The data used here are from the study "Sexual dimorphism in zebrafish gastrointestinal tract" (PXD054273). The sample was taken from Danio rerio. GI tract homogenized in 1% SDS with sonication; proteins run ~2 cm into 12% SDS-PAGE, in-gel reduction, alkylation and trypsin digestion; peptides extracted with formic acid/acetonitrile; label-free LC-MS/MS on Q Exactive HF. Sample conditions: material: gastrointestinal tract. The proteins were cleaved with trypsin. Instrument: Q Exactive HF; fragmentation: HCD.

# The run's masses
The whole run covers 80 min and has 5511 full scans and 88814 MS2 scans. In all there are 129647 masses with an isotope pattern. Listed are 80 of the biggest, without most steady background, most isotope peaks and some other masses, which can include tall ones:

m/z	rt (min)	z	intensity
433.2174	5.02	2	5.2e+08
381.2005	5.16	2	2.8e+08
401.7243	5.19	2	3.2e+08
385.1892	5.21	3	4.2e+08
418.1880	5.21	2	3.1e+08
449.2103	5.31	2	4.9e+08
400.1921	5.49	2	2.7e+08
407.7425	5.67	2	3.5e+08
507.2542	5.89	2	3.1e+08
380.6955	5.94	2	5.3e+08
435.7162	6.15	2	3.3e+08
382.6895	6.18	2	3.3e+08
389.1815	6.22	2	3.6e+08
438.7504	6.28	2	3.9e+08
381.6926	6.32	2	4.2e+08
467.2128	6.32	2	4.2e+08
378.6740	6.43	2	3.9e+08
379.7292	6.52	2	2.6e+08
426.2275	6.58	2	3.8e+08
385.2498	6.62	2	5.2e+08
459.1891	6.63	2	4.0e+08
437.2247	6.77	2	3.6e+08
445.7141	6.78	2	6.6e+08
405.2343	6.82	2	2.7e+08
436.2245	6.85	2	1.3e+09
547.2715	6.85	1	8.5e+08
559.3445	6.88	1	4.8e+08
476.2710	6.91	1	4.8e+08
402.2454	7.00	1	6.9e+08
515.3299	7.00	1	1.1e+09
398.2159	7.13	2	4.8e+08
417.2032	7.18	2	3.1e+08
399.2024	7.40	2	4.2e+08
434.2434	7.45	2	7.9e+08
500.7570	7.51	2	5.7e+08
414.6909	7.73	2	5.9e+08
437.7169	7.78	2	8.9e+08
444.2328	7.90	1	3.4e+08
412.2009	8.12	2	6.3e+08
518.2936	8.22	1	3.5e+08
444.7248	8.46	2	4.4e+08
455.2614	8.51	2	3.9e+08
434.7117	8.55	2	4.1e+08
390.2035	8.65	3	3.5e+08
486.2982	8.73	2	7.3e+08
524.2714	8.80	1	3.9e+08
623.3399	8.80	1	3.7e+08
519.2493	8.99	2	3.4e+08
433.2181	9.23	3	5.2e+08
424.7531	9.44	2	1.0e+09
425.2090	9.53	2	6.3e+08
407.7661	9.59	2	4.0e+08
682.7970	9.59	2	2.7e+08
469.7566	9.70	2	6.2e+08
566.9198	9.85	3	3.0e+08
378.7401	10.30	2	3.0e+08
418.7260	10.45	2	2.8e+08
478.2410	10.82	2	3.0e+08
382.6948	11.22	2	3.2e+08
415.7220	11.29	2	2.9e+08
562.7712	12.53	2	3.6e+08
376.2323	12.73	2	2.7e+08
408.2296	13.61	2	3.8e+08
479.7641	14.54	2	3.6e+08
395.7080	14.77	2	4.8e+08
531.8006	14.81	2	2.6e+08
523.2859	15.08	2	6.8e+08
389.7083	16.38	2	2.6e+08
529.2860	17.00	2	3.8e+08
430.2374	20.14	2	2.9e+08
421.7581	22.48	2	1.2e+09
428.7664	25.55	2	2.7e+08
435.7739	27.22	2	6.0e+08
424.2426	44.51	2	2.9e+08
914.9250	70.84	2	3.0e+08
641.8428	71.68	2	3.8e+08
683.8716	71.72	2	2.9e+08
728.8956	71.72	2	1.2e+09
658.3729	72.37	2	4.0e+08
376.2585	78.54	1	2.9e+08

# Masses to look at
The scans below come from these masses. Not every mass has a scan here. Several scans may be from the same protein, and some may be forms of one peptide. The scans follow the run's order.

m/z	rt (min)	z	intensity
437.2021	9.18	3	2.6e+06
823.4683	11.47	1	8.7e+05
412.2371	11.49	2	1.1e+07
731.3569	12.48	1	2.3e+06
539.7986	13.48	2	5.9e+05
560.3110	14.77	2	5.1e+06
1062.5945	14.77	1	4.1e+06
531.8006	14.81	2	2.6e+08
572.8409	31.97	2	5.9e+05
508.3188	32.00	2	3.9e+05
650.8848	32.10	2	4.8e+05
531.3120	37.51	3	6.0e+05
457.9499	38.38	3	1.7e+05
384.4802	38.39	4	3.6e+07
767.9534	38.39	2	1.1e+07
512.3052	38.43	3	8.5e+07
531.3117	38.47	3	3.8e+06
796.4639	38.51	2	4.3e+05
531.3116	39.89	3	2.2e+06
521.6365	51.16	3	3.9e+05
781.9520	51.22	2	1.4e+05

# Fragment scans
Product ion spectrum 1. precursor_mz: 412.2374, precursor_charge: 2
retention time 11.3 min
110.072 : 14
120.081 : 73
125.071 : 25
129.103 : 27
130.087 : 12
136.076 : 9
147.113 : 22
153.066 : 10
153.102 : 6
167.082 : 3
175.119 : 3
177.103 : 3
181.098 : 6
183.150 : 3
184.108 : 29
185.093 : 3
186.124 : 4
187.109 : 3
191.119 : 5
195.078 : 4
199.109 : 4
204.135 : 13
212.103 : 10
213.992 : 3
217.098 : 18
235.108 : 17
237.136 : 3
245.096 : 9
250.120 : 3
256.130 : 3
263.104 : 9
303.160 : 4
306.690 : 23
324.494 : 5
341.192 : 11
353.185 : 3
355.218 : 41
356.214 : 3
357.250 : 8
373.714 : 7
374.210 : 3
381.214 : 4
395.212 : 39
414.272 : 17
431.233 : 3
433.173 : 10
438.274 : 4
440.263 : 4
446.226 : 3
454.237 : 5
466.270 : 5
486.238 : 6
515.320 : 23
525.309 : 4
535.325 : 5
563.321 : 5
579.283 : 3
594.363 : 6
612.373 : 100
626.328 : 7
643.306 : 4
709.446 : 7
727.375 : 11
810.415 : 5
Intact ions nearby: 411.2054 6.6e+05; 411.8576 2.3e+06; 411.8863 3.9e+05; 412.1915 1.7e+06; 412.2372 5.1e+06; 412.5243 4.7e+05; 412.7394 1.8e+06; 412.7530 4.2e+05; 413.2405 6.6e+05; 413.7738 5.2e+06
Suggested sequence: NPPTGPLK
Chance of being right: 99%
Close rivals: none in contention
Annotation: 129.103: y1-H2O, 130.087: y1-NH3, 147.113: y1, 184.108: a2, 195.078: b2-NH3, 212.103: b2, 256.130: internal-PTG, 306.690: y6 2+, 353.185: internal-PPTG, 355.218: y7 2+, 357.250: y3, 414.272: y4, 466.270: internal-PTGPL, 515.320: y5, 563.321: internal-PPTGPL, 594.363: y6-H2O, 612.373: y6

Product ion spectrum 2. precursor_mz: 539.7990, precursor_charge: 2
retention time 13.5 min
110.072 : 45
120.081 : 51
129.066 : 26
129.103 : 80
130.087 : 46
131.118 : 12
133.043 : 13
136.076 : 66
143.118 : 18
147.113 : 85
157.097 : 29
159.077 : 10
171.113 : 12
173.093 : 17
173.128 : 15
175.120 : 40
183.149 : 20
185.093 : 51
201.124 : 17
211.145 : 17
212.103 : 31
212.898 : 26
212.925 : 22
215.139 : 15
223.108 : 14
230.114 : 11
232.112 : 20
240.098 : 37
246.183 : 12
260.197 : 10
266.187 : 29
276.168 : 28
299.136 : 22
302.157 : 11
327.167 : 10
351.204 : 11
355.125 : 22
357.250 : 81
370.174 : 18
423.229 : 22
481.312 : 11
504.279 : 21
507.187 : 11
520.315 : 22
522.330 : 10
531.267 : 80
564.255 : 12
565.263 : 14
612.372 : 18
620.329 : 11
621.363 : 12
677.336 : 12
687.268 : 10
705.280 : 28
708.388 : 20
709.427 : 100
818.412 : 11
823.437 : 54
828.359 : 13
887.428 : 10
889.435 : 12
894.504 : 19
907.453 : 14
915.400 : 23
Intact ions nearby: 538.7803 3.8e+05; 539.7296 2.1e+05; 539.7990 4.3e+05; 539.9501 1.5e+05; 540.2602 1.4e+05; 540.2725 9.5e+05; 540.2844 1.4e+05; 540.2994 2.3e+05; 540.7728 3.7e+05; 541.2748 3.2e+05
Against scan 1, the neutral mass is about 255.12 Da heavier. Shared peaks include that scan's y1, y3 and y6.
Suggested sequence: AP(ox)ANPPTGPLK
Chance of being right: 90%
Close rivals: none in contention
Annotation: 129.103: y1-H2O, 130.087: y1-NH3, 147.113: y1, 157.097: a2, 185.093: b2, 260.197: y2, 299.136: internal-P(ox)AN, 357.250: y3, 370.174: b4, 504.279: y10 2+, 612.372: y6, 709.427: y7, 894.504: y9

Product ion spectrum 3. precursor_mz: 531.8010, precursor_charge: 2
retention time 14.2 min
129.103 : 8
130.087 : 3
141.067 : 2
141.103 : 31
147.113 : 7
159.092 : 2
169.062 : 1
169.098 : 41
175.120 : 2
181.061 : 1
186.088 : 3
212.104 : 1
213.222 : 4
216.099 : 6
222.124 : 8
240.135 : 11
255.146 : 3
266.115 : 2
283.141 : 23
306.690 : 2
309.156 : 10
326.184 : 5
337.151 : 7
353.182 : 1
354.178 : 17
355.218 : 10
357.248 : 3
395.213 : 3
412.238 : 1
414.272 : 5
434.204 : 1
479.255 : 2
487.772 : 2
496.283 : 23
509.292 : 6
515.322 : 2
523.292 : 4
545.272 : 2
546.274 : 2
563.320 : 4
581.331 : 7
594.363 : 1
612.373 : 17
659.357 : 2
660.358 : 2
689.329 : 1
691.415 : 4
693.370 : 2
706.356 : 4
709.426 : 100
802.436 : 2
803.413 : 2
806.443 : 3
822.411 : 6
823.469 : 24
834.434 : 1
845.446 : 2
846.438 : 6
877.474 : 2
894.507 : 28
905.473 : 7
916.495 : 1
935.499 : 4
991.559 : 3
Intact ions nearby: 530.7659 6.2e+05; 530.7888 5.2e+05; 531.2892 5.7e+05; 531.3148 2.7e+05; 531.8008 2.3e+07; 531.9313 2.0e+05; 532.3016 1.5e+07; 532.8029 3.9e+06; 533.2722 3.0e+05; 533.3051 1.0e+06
Relative to scan 2, the neutral mass is about 16.00 Da lighter. Shared peaks include that scan's y1, y3, y6, y7 and y9. Moved by the same mass, divided by the ion's charge: that scan's b2 to 169.098, b4 to 354.178, y10 2+ to 496.283.
Suggested sequence: APANPPTGPLK
Chance of being right: 99%
Close rivals: none in contention
Annotation: 129.103: y1-H2O, 130.087: y1-NH3, 141.103: a2, 147.113: y1, 169.098: b2, 186.088: internal-AN, 212.104: internal-NP, 222.124: b3-H2O, 240.135: b3, 283.141: internal-PAN, 306.690: y6 2+, 309.156: internal-NPP, 326.184: a4, 337.151: b4-NH3, 353.182: internal-PPTG, 354.178: b4, 355.218: y7 2+, 357.248: y3, 412.238: y8 2+, 414.272: y4, 434.204: b5-NH3, 487.772: y10-NH3 2+, 496.283: y10 2+, 515.322: y5, 523.292: precursor-NH3 2+, 563.320: internal-PPTGPL, 594.363: y6-H2O, 612.373: y6, 689.329: b8-NH3, 691.415: y7-H2O, 706.356: b8, 709.426: y7, 803.413: b9, 806.443: y8-NH3, 823.469: y8, 877.474: y9-NH3, 894.507: y9, 916.495: b10, 991.559: y10

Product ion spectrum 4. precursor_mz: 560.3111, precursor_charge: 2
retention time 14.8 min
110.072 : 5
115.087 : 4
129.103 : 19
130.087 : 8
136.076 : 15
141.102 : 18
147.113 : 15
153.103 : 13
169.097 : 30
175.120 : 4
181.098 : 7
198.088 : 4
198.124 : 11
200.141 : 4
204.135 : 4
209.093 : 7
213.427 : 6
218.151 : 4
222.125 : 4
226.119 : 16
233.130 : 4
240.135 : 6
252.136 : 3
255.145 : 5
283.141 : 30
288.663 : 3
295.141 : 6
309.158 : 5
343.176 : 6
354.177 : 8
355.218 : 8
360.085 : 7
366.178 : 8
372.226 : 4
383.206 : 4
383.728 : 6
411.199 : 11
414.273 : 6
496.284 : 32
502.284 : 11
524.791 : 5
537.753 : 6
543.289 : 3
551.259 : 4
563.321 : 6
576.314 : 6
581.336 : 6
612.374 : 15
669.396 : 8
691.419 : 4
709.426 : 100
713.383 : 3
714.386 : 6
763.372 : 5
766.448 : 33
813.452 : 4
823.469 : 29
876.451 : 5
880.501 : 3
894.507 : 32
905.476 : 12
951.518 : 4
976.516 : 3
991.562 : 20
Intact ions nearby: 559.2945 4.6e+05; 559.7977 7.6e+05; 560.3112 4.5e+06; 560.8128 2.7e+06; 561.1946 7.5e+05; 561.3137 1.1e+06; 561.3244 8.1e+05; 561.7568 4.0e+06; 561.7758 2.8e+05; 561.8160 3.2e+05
Against scan 3, this peptide measures about 57.02 Da heavier. The peaks in common include scan 3's y4, y6, y7, y7 2+, y8, y9, y10 and y10 2+. Moved by the same mass: scan 3's b2 to 226.119, b4 to 411.199, b8 to 763.372.
Suggested sequence: (cam)-APANPPTGPLK
Chance of being right: 70%
Close rivals: none in contention
Annotation: 129.103: y1-H2O, 130.087: y1-NH3, 141.102: internal-PA-CO, 147.113: y1, 169.097: internal-PA, 198.124: a2, 226.119: b2, 283.141: internal-PAN, 309.158: internal-NPP, 355.218: y7 2+, 383.206: a4, 411.199: b4, 414.273: y4, 496.284: y10 2+, 563.321: internal-PPTGPL, 612.374: y6, 691.419: y7-H2O, 709.426: y7, 763.372: b8, 823.469: y8, 894.507: y9, 991.562: y10

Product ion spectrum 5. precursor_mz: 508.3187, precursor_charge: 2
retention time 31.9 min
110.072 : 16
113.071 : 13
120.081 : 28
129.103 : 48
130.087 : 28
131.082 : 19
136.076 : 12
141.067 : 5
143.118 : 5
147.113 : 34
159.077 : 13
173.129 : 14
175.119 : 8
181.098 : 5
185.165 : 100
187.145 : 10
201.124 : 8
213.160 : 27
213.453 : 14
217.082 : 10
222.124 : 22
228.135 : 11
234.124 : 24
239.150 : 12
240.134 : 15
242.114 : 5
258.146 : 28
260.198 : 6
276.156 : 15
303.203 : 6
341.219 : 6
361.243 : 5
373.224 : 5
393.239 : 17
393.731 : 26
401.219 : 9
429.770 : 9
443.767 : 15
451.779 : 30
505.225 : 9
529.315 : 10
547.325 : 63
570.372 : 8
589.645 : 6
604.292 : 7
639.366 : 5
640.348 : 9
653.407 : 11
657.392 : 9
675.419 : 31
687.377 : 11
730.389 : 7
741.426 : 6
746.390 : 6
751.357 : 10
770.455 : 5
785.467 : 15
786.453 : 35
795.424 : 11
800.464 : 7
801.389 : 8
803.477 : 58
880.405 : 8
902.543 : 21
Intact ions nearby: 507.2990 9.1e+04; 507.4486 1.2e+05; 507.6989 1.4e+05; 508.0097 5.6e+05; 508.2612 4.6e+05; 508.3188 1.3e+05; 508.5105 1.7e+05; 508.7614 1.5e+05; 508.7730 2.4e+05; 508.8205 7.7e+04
Suggested sequence: IVQKPFGVK
Chance of being right: 99%
Close rivals: none in contention
Annotation: 120.081: imm F, 129.103: y1-H2O, 130.087: y1-NH3, 147.113: y1, 185.165: a2, 213.160: b2, 228.135: internal-VQ, 303.203: y3, 341.219: b3, 373.224: internal-KPF, 393.731: y7-NH3 2+, 401.219: internal-PFGV, 451.779: y8 2+, 547.325: y5, 675.419: y6, 770.455: b7, 786.453: y7-NH3, 803.477: y7, 902.543: y8

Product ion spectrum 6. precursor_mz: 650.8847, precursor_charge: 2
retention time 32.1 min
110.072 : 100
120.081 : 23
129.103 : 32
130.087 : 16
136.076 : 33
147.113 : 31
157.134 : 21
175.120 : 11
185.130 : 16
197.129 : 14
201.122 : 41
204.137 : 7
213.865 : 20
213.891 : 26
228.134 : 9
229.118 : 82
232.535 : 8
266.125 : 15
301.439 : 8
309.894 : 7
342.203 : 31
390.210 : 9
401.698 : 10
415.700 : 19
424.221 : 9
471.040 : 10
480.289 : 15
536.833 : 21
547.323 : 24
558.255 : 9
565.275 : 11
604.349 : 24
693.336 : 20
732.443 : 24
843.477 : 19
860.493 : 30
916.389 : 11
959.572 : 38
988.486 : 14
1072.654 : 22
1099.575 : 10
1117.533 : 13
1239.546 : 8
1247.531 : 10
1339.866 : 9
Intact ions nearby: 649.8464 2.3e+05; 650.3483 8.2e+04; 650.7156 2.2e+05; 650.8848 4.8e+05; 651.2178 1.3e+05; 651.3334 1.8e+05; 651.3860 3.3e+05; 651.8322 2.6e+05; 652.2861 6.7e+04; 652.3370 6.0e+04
Suggested sequence: VEIVQK(cam)PFGVK
Chance of being right: 65%
Close rivals: none in contention
Annotation: 120.081: imm F, 129.103: y1-H2O, 130.087: y1-NH3, 147.113: y1, 201.122: a2, 228.134: internal-VQ, 229.118: b2, 342.203: b3, 480.289: y8 2+, 536.833: y9 2+, 547.323: y5, 732.443: y6, 843.477: y7-NH3, 860.493: y7, 959.572: y8, 1072.654: y9

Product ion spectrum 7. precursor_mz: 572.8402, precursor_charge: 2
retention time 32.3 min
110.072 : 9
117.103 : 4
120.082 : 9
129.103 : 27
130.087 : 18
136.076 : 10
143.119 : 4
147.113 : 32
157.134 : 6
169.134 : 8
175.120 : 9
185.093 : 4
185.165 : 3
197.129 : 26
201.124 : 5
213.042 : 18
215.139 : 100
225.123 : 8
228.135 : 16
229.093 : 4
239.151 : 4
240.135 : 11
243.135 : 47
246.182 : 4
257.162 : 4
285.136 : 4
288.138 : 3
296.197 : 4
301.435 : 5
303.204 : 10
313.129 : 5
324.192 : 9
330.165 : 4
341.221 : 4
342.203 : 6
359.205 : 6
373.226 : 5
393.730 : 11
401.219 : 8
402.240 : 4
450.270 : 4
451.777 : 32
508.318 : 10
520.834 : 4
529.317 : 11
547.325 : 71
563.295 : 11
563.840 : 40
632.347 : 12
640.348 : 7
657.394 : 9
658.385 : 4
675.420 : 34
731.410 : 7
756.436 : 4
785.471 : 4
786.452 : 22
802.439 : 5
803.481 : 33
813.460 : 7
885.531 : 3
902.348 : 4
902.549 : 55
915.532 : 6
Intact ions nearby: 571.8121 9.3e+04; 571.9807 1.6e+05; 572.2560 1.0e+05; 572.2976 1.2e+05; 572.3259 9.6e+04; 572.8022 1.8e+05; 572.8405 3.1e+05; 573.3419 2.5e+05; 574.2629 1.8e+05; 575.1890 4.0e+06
Against scan 5, the neutral mass is about 129.04 Da heavier. The two peak together, so the shorter may have broken off the longer in the ion source. The peaks in common include scan 5's y1, y3, y5, y6, y7, y8 and y8 2+. Shifted by that mass: that scan's b2 to 342.203 (b3 here).
Suggested sequence: EIVQKPFGVK
Chance of being right: 99%
Close rivals: none in contention
Annotation: 120.082: imm F, 129.103: y1-H2O, 130.087: y1-NH3, 147.113: y1, 215.139: a2, 225.123: b2-H2O, 228.135: internal-VQ, 243.135: b2, 246.182: y2, 257.162: internal-QK, 303.204: y3, 324.192: b3-H2O, 341.221: internal-IVQ, 342.203: b3, 373.226: internal-KPF, 393.730: y7-NH3 2+, 401.219: internal-PFGV, 402.240: y7 2+, 450.270: y4, 451.777: y8 2+, 508.318: y9 2+, 547.325: y5, 563.840: precursor-H2O 2+, 675.420: y6, 786.452: y7-NH3, 803.481: y7, 902.549: y8

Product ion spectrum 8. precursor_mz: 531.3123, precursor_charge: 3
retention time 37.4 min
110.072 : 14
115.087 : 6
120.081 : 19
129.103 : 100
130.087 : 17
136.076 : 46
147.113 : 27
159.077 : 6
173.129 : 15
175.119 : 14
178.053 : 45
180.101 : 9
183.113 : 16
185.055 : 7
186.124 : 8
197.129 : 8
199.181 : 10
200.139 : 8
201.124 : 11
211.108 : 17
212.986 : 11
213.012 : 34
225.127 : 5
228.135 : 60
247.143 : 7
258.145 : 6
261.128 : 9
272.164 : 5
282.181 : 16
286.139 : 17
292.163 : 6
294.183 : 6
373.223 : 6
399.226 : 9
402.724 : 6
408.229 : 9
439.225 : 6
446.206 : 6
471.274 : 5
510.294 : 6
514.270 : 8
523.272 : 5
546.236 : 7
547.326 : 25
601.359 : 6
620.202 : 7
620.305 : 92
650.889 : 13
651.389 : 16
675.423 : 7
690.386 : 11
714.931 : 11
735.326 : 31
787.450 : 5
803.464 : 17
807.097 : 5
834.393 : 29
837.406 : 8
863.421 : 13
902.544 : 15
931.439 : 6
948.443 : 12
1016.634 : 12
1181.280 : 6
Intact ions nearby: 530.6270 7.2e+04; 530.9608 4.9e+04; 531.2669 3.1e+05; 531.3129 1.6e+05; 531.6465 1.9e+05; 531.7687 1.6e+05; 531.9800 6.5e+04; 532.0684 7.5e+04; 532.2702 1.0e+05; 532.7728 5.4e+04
Compared with scan 7, the neutral mass is about 447.25 Da heavier. The peaks in common include scan 7's y1, y5, y6, y7 and y8. Moved by the same mass: that scan's b2 to 690.386 (b5 here).
Suggested sequence: YKVE(cam)IVQKPFGVK
Chance of being right: 75%
Close rivals: none in contention
Annotation: 120.081: imm F, 129.103: y1-H2O, 130.087: y1-NH3, 136.076: imm Y, 147.113: y1, 292.163: b2, 373.223: b3-H2O, 399.226: internal-VE(cam)I, 547.326: y5, 601.359: y10 2+, 650.889: y11 2+, 651.389: y11 2+ isotope, 675.423: y6, 690.386: b5, 714.931: y12 2+, 803.464: y7, 902.544: y8

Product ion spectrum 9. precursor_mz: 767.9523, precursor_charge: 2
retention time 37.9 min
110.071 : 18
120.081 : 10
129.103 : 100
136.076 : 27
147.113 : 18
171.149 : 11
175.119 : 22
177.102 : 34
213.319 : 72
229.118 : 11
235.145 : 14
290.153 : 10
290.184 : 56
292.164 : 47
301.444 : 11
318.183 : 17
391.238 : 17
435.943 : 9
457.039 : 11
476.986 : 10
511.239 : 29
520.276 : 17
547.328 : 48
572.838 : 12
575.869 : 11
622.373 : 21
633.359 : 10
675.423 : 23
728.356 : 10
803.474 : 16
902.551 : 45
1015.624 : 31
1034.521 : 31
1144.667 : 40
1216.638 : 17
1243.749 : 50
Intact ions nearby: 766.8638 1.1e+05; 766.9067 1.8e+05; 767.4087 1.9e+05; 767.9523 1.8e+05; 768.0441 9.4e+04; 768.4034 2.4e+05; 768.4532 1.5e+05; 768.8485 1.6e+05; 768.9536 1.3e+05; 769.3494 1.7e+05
Relative to scan 7, this peptide measures about 390.22 Da heavier. Shared peaks include that scan's y1, y5, y6, y7 and y8. Shifted by that mass: scan 7's b2 to 633.359 (b5 here).
Suggested sequence: YKVEIVQKPFGVK
Chance of being right: 99%
Close rivals: none in contention
Annotation: 120.081: imm F, 129.103: y1-H2O, 136.076: imm Y, 147.113: y1, 229.118: internal-VE, 292.164: b2, 391.238: b3, 520.276: b4, 547.328: y5, 572.838: y10 2+, 622.373: y11 2+, 633.359: b5, 675.423: y6, 803.474: y7, 902.551: y8, 1015.624: y9, 1144.667: y10, 1243.749: y11

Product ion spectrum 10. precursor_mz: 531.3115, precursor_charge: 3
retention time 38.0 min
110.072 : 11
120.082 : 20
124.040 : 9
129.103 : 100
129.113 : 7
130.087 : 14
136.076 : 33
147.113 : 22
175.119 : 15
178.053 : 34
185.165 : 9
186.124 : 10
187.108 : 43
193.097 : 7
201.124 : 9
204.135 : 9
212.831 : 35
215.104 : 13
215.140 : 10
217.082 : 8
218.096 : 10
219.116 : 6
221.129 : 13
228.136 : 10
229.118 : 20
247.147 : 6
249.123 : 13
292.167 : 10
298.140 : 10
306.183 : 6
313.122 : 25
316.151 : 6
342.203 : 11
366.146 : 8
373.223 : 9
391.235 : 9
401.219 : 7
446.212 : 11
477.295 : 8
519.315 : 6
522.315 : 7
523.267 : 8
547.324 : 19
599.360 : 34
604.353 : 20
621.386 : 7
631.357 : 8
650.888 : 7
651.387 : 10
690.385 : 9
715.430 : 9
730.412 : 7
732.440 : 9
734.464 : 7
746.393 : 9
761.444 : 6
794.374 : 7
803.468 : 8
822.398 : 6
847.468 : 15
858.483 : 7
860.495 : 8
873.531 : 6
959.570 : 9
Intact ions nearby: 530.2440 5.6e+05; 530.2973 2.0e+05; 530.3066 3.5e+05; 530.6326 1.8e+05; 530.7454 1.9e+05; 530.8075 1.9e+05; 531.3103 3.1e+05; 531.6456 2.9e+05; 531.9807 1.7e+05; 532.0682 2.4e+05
Relative to scan 9, the neutral mass is about 57.02 Da heavier. Shared peaks include that scan's b2, b3, y1 and y5. Moved by the same mass, divided by the ion's charge: scan 9's y8 to 959.570, y11 2+ to 650.888.
Suggested sequence: YKVEIVQK(cam)PFGVK
Chance of being right: 70%
Close rivals: none in contention
Annotation: 120.082: imm F, 129.103: y1-H2O, 130.087: y1-NH3, 136.076: imm Y, 147.113: y1, 292.167: b2, 373.223: b3-H2O, 391.235: b3, 547.324: y5, 650.888: y11 2+, 651.387: y11 2+ isotope, 732.440: b6, 860.495: b7, 959.570: y8

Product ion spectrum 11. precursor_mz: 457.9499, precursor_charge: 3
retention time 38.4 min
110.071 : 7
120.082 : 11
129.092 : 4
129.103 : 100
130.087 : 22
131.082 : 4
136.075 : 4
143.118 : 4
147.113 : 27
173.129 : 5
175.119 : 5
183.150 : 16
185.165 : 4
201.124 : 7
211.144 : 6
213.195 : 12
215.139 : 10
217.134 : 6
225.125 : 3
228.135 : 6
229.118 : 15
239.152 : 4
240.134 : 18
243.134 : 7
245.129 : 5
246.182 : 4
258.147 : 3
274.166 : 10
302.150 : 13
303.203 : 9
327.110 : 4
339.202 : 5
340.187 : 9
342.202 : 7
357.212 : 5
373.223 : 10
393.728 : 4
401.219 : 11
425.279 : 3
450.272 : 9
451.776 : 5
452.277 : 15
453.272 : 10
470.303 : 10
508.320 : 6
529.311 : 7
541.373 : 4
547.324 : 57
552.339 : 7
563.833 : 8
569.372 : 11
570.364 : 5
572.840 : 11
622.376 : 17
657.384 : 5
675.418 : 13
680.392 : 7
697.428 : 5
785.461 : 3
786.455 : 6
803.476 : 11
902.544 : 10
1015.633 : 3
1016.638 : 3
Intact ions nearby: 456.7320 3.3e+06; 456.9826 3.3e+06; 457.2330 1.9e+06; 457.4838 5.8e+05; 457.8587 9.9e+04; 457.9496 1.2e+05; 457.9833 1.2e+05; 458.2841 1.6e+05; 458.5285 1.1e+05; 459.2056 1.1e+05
Against scan 9, this peptide measures about 163.06 Da lighter. The two peak together, so the shorter may have broken off the longer in the ion source. Shared peaks include that scan's y1, y5, y6, y7, y8, y9, y10 2+ and y11 2+. Shifted by that mass: scan 9's b4 to 357.212 (b3 here), b5 to 470.303 (b4 here).
Suggested sequence: KVEIVQKPFGVK
Chance of being right: 99%
Close rivals: none in contention
Annotation: 120.082: imm F, 129.103: y1-H2O, 130.087: y1-NH3, 147.113: y1, 201.124: internal-VE-CO, 211.144: b2-NH3, 215.139: internal-EI-CO, 217.134: internal-PF-CO, 225.125: internal-EI-H2O, 228.135: internal-VQ, 229.118: internal-VE, 243.134: internal-EI, 245.129: internal-PF, 246.182: y2, 274.166: y5 2+, 302.150: internal-PFG, 303.203: y3, 339.202: b3-H2O, 340.187: b3-NH3, 342.202: internal-VEI, 357.212: b3, 373.223: internal-KPF, 393.728: y7-NH3 2+, 401.219: internal-PFGV, 450.272: y4, 451.776: y8 2+, 452.277: precursor-NH3 3+, 453.272: b4-NH3, 470.303: b4, 508.320: y9 2+, 541.373: a5, 547.324: y5, 552.339: b5-NH3, 563.833: b10 2+, 569.372: b5, 572.840: y10 2+, 622.376: y11 2+, 675.418: y6, 680.392: b6-NH3, 697.428: b6, 786.455: y7-NH3, 803.476: y7, 902.544: y8, 1015.633: y9, 1016.638: y9 isotope

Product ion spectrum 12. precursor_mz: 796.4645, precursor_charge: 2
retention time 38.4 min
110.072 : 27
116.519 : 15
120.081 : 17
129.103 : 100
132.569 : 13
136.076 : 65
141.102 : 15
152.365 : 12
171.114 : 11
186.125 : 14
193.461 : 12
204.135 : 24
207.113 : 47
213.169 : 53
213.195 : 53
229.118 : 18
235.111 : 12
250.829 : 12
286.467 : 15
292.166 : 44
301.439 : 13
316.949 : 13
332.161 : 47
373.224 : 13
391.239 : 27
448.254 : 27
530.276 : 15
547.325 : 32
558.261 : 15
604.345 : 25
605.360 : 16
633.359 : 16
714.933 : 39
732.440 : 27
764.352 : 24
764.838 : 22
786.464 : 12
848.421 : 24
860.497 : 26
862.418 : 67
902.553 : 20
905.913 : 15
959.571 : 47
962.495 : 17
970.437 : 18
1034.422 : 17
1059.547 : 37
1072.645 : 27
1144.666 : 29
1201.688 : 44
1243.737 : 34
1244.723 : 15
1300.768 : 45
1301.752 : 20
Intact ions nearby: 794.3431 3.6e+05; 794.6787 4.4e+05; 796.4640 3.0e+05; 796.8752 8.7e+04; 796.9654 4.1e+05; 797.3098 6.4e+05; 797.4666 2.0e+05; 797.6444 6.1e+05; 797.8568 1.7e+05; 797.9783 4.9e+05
Suggested sequence: YKVEIVQK(cam)PFGVK
Chance of being right: 50%
Close rivals: YKVEIVQKPFGVK(cam) - 20%
Localization is not certain.
Annotation, taking the likeliest candidate: 120.081: imm F, 129.103: y1-H2O, 136.076: imm Y, 292.166: b2, 373.224: b3-H2O, 391.239: b3, 547.325: y5, 633.359: b5, 714.933: y12 2+, 732.440: b6, 860.497: b7, 959.571: y8, 1072.645: y9, 1201.688: y10, 1300.768: y11

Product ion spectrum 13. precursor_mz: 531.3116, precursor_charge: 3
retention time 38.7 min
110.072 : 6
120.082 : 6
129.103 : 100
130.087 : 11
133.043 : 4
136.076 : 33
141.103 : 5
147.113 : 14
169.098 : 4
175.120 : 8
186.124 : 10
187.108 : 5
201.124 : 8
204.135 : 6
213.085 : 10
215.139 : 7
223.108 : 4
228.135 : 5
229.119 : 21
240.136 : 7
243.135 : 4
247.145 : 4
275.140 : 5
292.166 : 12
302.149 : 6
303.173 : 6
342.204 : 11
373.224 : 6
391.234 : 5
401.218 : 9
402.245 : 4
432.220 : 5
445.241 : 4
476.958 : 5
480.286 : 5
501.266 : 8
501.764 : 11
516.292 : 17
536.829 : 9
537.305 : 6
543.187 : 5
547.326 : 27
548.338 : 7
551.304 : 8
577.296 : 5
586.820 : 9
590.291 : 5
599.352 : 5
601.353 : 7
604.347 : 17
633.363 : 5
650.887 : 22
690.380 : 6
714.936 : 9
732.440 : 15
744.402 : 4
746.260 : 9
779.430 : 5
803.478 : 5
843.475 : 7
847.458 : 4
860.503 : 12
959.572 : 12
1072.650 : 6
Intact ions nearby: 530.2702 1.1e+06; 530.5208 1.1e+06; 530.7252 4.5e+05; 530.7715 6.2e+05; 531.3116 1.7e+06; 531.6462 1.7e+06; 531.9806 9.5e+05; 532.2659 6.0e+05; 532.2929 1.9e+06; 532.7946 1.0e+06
Relative to scan 9, this peptide measures about 57.02 Da heavier. The peaks in common include scan 9's b2, b3, b5, y1 and y5. Moved by the same mass, divided by the ion's charge: scan 9's y8 to 959.572, y9 to 1072.650, y10 2+ to 601.353, y11 2+ to 650.887.
Suggested sequence: YKVEIVQK(cam)PFGVK
Chance of being right: 65%
Close rivals: none in contention
Annotation: 120.082: imm F, 129.103: y1-H2O, 130.087: y1-NH3, 136.076: imm Y, 147.113: y1, 275.140: b2-NH3, 292.166: b2, 302.149: internal-PFG, 342.204: internal-VEI, 373.224: b3-H2O, 391.234: b3, 401.218: internal-PFGV, 476.958: y12 3+, 480.286: y8 2+, 536.829: y9 2+, 547.326: y5, 601.353: y10 2+, 633.363: b5, 650.887: y11 2+, 714.936: y12 2+, 732.440: b6, 843.475: b7-NH3, 959.572: y8, 1072.650: y9

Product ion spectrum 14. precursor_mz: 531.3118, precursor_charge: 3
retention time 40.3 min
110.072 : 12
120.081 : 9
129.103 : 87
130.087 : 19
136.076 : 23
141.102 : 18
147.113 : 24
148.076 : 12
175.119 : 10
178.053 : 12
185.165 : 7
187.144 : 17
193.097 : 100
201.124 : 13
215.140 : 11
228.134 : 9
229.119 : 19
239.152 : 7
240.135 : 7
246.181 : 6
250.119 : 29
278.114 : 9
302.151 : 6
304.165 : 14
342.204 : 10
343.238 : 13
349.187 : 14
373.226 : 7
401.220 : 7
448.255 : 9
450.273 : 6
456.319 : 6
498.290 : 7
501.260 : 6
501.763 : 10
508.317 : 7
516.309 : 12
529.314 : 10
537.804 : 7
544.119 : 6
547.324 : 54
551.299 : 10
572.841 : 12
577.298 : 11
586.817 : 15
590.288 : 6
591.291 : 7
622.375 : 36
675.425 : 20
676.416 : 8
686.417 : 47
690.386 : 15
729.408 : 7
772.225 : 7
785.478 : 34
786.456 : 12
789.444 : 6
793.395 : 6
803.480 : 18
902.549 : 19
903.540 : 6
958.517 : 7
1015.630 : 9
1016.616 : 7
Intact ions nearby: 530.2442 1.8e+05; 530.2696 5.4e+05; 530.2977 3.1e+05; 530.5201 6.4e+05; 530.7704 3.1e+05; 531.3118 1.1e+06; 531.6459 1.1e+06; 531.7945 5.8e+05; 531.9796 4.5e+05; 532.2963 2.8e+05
Against scan 9, the neutral mass is about 57.02 Da heavier. The peaks in common include that scan's y1, y5, y6, y7, y8, y9, y10 2+ and y11 2+. Shifted by that mass: scan 9's b2 to 349.187, b3 to 448.255, b4 to 577.298, b5 to 690.386.
Suggested sequence: (cam)-YKVEIVQKPFGVK
Chance of being right: 55%
Close rivals: YK(cam)VEIVQKPFGVK - 30%
Localization is not certain.
Annotation, taking the likeliest candidate: 120.081: imm F, 129.103: y1-H2O, 130.087: y1-NH3, 136.076: imm Y, 147.113: y1, 193.097: a1, 201.124: internal-VE-CO, 228.134: internal-VQ, 229.119: internal-VE, 246.181: y2, 302.151: internal-PFG, 304.165: internal-FGV, 342.204: internal-VEI, 349.187: b2, 373.226: internal-KPF, 401.220: internal-PFGV, 448.255: b3, 450.273: y4, 508.317: y9 2+, 547.324: y5, 572.841: y10 2+, 577.298: b4, 622.375: y11 2+, 675.425: y6, 686.417: y12 2+, 690.386: b5, 786.456: y7-NH3, 789.444: b6, 803.480: y7, 902.549: y8, 1015.630: y9

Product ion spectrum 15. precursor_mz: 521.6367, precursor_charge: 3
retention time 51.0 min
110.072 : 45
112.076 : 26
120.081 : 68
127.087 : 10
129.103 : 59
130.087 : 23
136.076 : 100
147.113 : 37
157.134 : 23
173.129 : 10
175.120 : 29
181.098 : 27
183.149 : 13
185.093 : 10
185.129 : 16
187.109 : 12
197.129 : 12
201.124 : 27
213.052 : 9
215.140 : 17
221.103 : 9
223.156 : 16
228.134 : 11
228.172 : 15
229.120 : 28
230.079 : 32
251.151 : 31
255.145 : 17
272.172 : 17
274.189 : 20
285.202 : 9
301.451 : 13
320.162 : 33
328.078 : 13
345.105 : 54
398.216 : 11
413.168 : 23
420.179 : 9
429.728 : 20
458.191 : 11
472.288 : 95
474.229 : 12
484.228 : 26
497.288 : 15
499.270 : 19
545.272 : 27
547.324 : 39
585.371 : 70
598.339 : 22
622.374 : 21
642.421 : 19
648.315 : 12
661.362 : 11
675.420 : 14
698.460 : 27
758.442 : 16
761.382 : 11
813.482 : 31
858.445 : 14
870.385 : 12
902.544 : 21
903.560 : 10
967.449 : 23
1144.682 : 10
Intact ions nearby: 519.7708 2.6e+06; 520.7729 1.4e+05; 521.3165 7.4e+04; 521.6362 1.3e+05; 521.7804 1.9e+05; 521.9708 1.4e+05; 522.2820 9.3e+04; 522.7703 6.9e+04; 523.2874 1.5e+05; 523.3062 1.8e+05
Against scan 9, the neutral mass is about 28.00 Da heavier. Shared peaks include that scan's y1, y5, y6, y8, y10 and y11 2+. Moved by the same mass: that scan's b2 to 320.162, b5 to 661.362.
Suggested sequence: (fo)-YKVEIVQKPFGVK
Chance of being right: 55%
Close rivals: YK(fo)VEIVQKPFGVK - 30%
Localization is not certain.
Annotation, taking the likeliest candidate: 120.081: imm F, 129.103: y1-H2O, 130.087: y1-NH3, 136.076: imm Y, 147.113: y1, 228.172: y2-H2O, 320.162: b2, 547.324: y5, 622.374: y11 2+, 661.362: b5, 675.420: y6, 902.544: y8, 1144.682: y10

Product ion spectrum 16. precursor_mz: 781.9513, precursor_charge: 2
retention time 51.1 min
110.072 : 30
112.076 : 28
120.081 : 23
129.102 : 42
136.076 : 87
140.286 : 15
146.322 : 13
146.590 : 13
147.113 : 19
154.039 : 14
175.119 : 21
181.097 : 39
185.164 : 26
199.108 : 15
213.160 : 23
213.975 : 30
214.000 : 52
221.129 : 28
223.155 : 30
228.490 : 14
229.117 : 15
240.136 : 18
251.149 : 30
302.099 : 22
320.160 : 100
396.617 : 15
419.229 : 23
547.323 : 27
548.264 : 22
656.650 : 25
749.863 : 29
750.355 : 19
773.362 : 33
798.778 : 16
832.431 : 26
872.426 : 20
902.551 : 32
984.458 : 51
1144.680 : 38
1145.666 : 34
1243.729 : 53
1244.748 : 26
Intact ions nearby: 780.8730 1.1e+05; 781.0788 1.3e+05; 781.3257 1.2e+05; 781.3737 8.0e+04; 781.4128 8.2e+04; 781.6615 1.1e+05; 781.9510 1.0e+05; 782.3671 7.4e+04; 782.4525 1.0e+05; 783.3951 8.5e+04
Compared with scan 9, this peptide measures about 28.00 Da heavier. The peaks in common include scan 9's y1, y5, y8, y10 and y11. Moved by the same mass: that scan's b2 to 320.160, b3 to 419.229, b4 to 548.264.
Suggested sequence: (fo)-YKVEIVQKPFGVK
Chance of being right: 70%
Close rivals: YK(fo)VEIVQKPFGVK - 15%
Localization is not certain.
Annotation, taking the likeliest candidate: 120.081: imm F, 129.102: y1-H2O, 136.076: imm Y, 147.113: y1, 320.160: b2, 419.229: b3, 547.323: y5, 548.264: b4, 902.551: y8, 1144.680: y10, 1243.729: y11

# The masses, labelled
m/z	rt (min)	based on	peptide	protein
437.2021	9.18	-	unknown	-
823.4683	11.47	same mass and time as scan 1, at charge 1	NPPTGPLK	Sucrase-isomaltase, intestinal (A0AC58HWA7)
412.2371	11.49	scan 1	NPPTGPLK	Sucrase-isomaltase, intestinal (A0AC58HWA7)
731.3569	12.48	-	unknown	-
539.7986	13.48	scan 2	AP(ox)ANPPTGPLK	Sucrase-isomaltase, intestinal (A0AC58HWA7)
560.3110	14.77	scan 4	(cam)-APANPPTGPLK (uncertain)	Sucrase-isomaltase, intestinal (A0AC58HWA7), if the peptide is right
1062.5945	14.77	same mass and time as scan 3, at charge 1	APANPPTGPLK	Sucrase-isomaltase, intestinal (A0AC58HWA7)
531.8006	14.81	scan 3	APANPPTGPLK	Sucrase-isomaltase, intestinal (A0AC58HWA7)
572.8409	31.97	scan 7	EIVQKPFGVK	Sucrase-isomaltase, intestinal (A0AC58HWA7)
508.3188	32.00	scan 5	IVQKPFGVK	Sucrase-isomaltase, intestinal (A0AC58HWA7)
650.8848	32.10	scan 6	VEIVQK(cam)PFGVK (uncertain)	Sucrase-isomaltase, intestinal (A0AC58HWA7), if the peptide is right
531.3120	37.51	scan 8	YKVE(cam)IVQKPFGVK (uncertain)	Sucrase-isomaltase, intestinal (A0AC58HWA7), if the peptide is right
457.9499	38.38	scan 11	KVEIVQKPFGVK	Sucrase-isomaltase, intestinal (A0AC58HWA7)
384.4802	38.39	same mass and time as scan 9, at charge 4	YKVEIVQKPFGVK	Sucrase-isomaltase, intestinal (A0AC58HWA7)
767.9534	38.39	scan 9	YKVEIVQKPFGVK	Sucrase-isomaltase, intestinal (A0AC58HWA7)
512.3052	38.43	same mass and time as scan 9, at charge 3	YKVEIVQKPFGVK	Sucrase-isomaltase, intestinal (A0AC58HWA7)
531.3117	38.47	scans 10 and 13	YKVEIVQK(cam)PFGVK (uncertain)	Sucrase-isomaltase, intestinal (A0AC58HWA7), if the peptide is right
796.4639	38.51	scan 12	YKVEIVQK(cam)PFGVK (only a guess)	Sucrase-isomaltase, intestinal (A0AC58HWA7), if the peptide is right
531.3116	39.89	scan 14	(cam)-YKVEIVQKPFGVK (site uncertain)	Sucrase-isomaltase, intestinal (A0AC58HWA7)
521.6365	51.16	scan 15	(fo)-YKVEIVQKPFGVK (site uncertain)	Sucrase-isomaltase, intestinal (A0AC58HWA7)
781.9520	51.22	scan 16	(fo)-YKVEIVQKPFGVK (site uncertain)	Sucrase-isomaltase, intestinal (A0AC58HWA7)

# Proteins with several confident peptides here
- Scans 1, 2, 3, 5, 7, 9, 11, 14, 15 and 16: 6 peptides of Sucrase-isomaltase, intestinal (si, A0AC58HWA7). These scans cover residues 167-190 of its 1809 residues. Scans 4, 6, 8, 10, 12 and 13 may belong here too.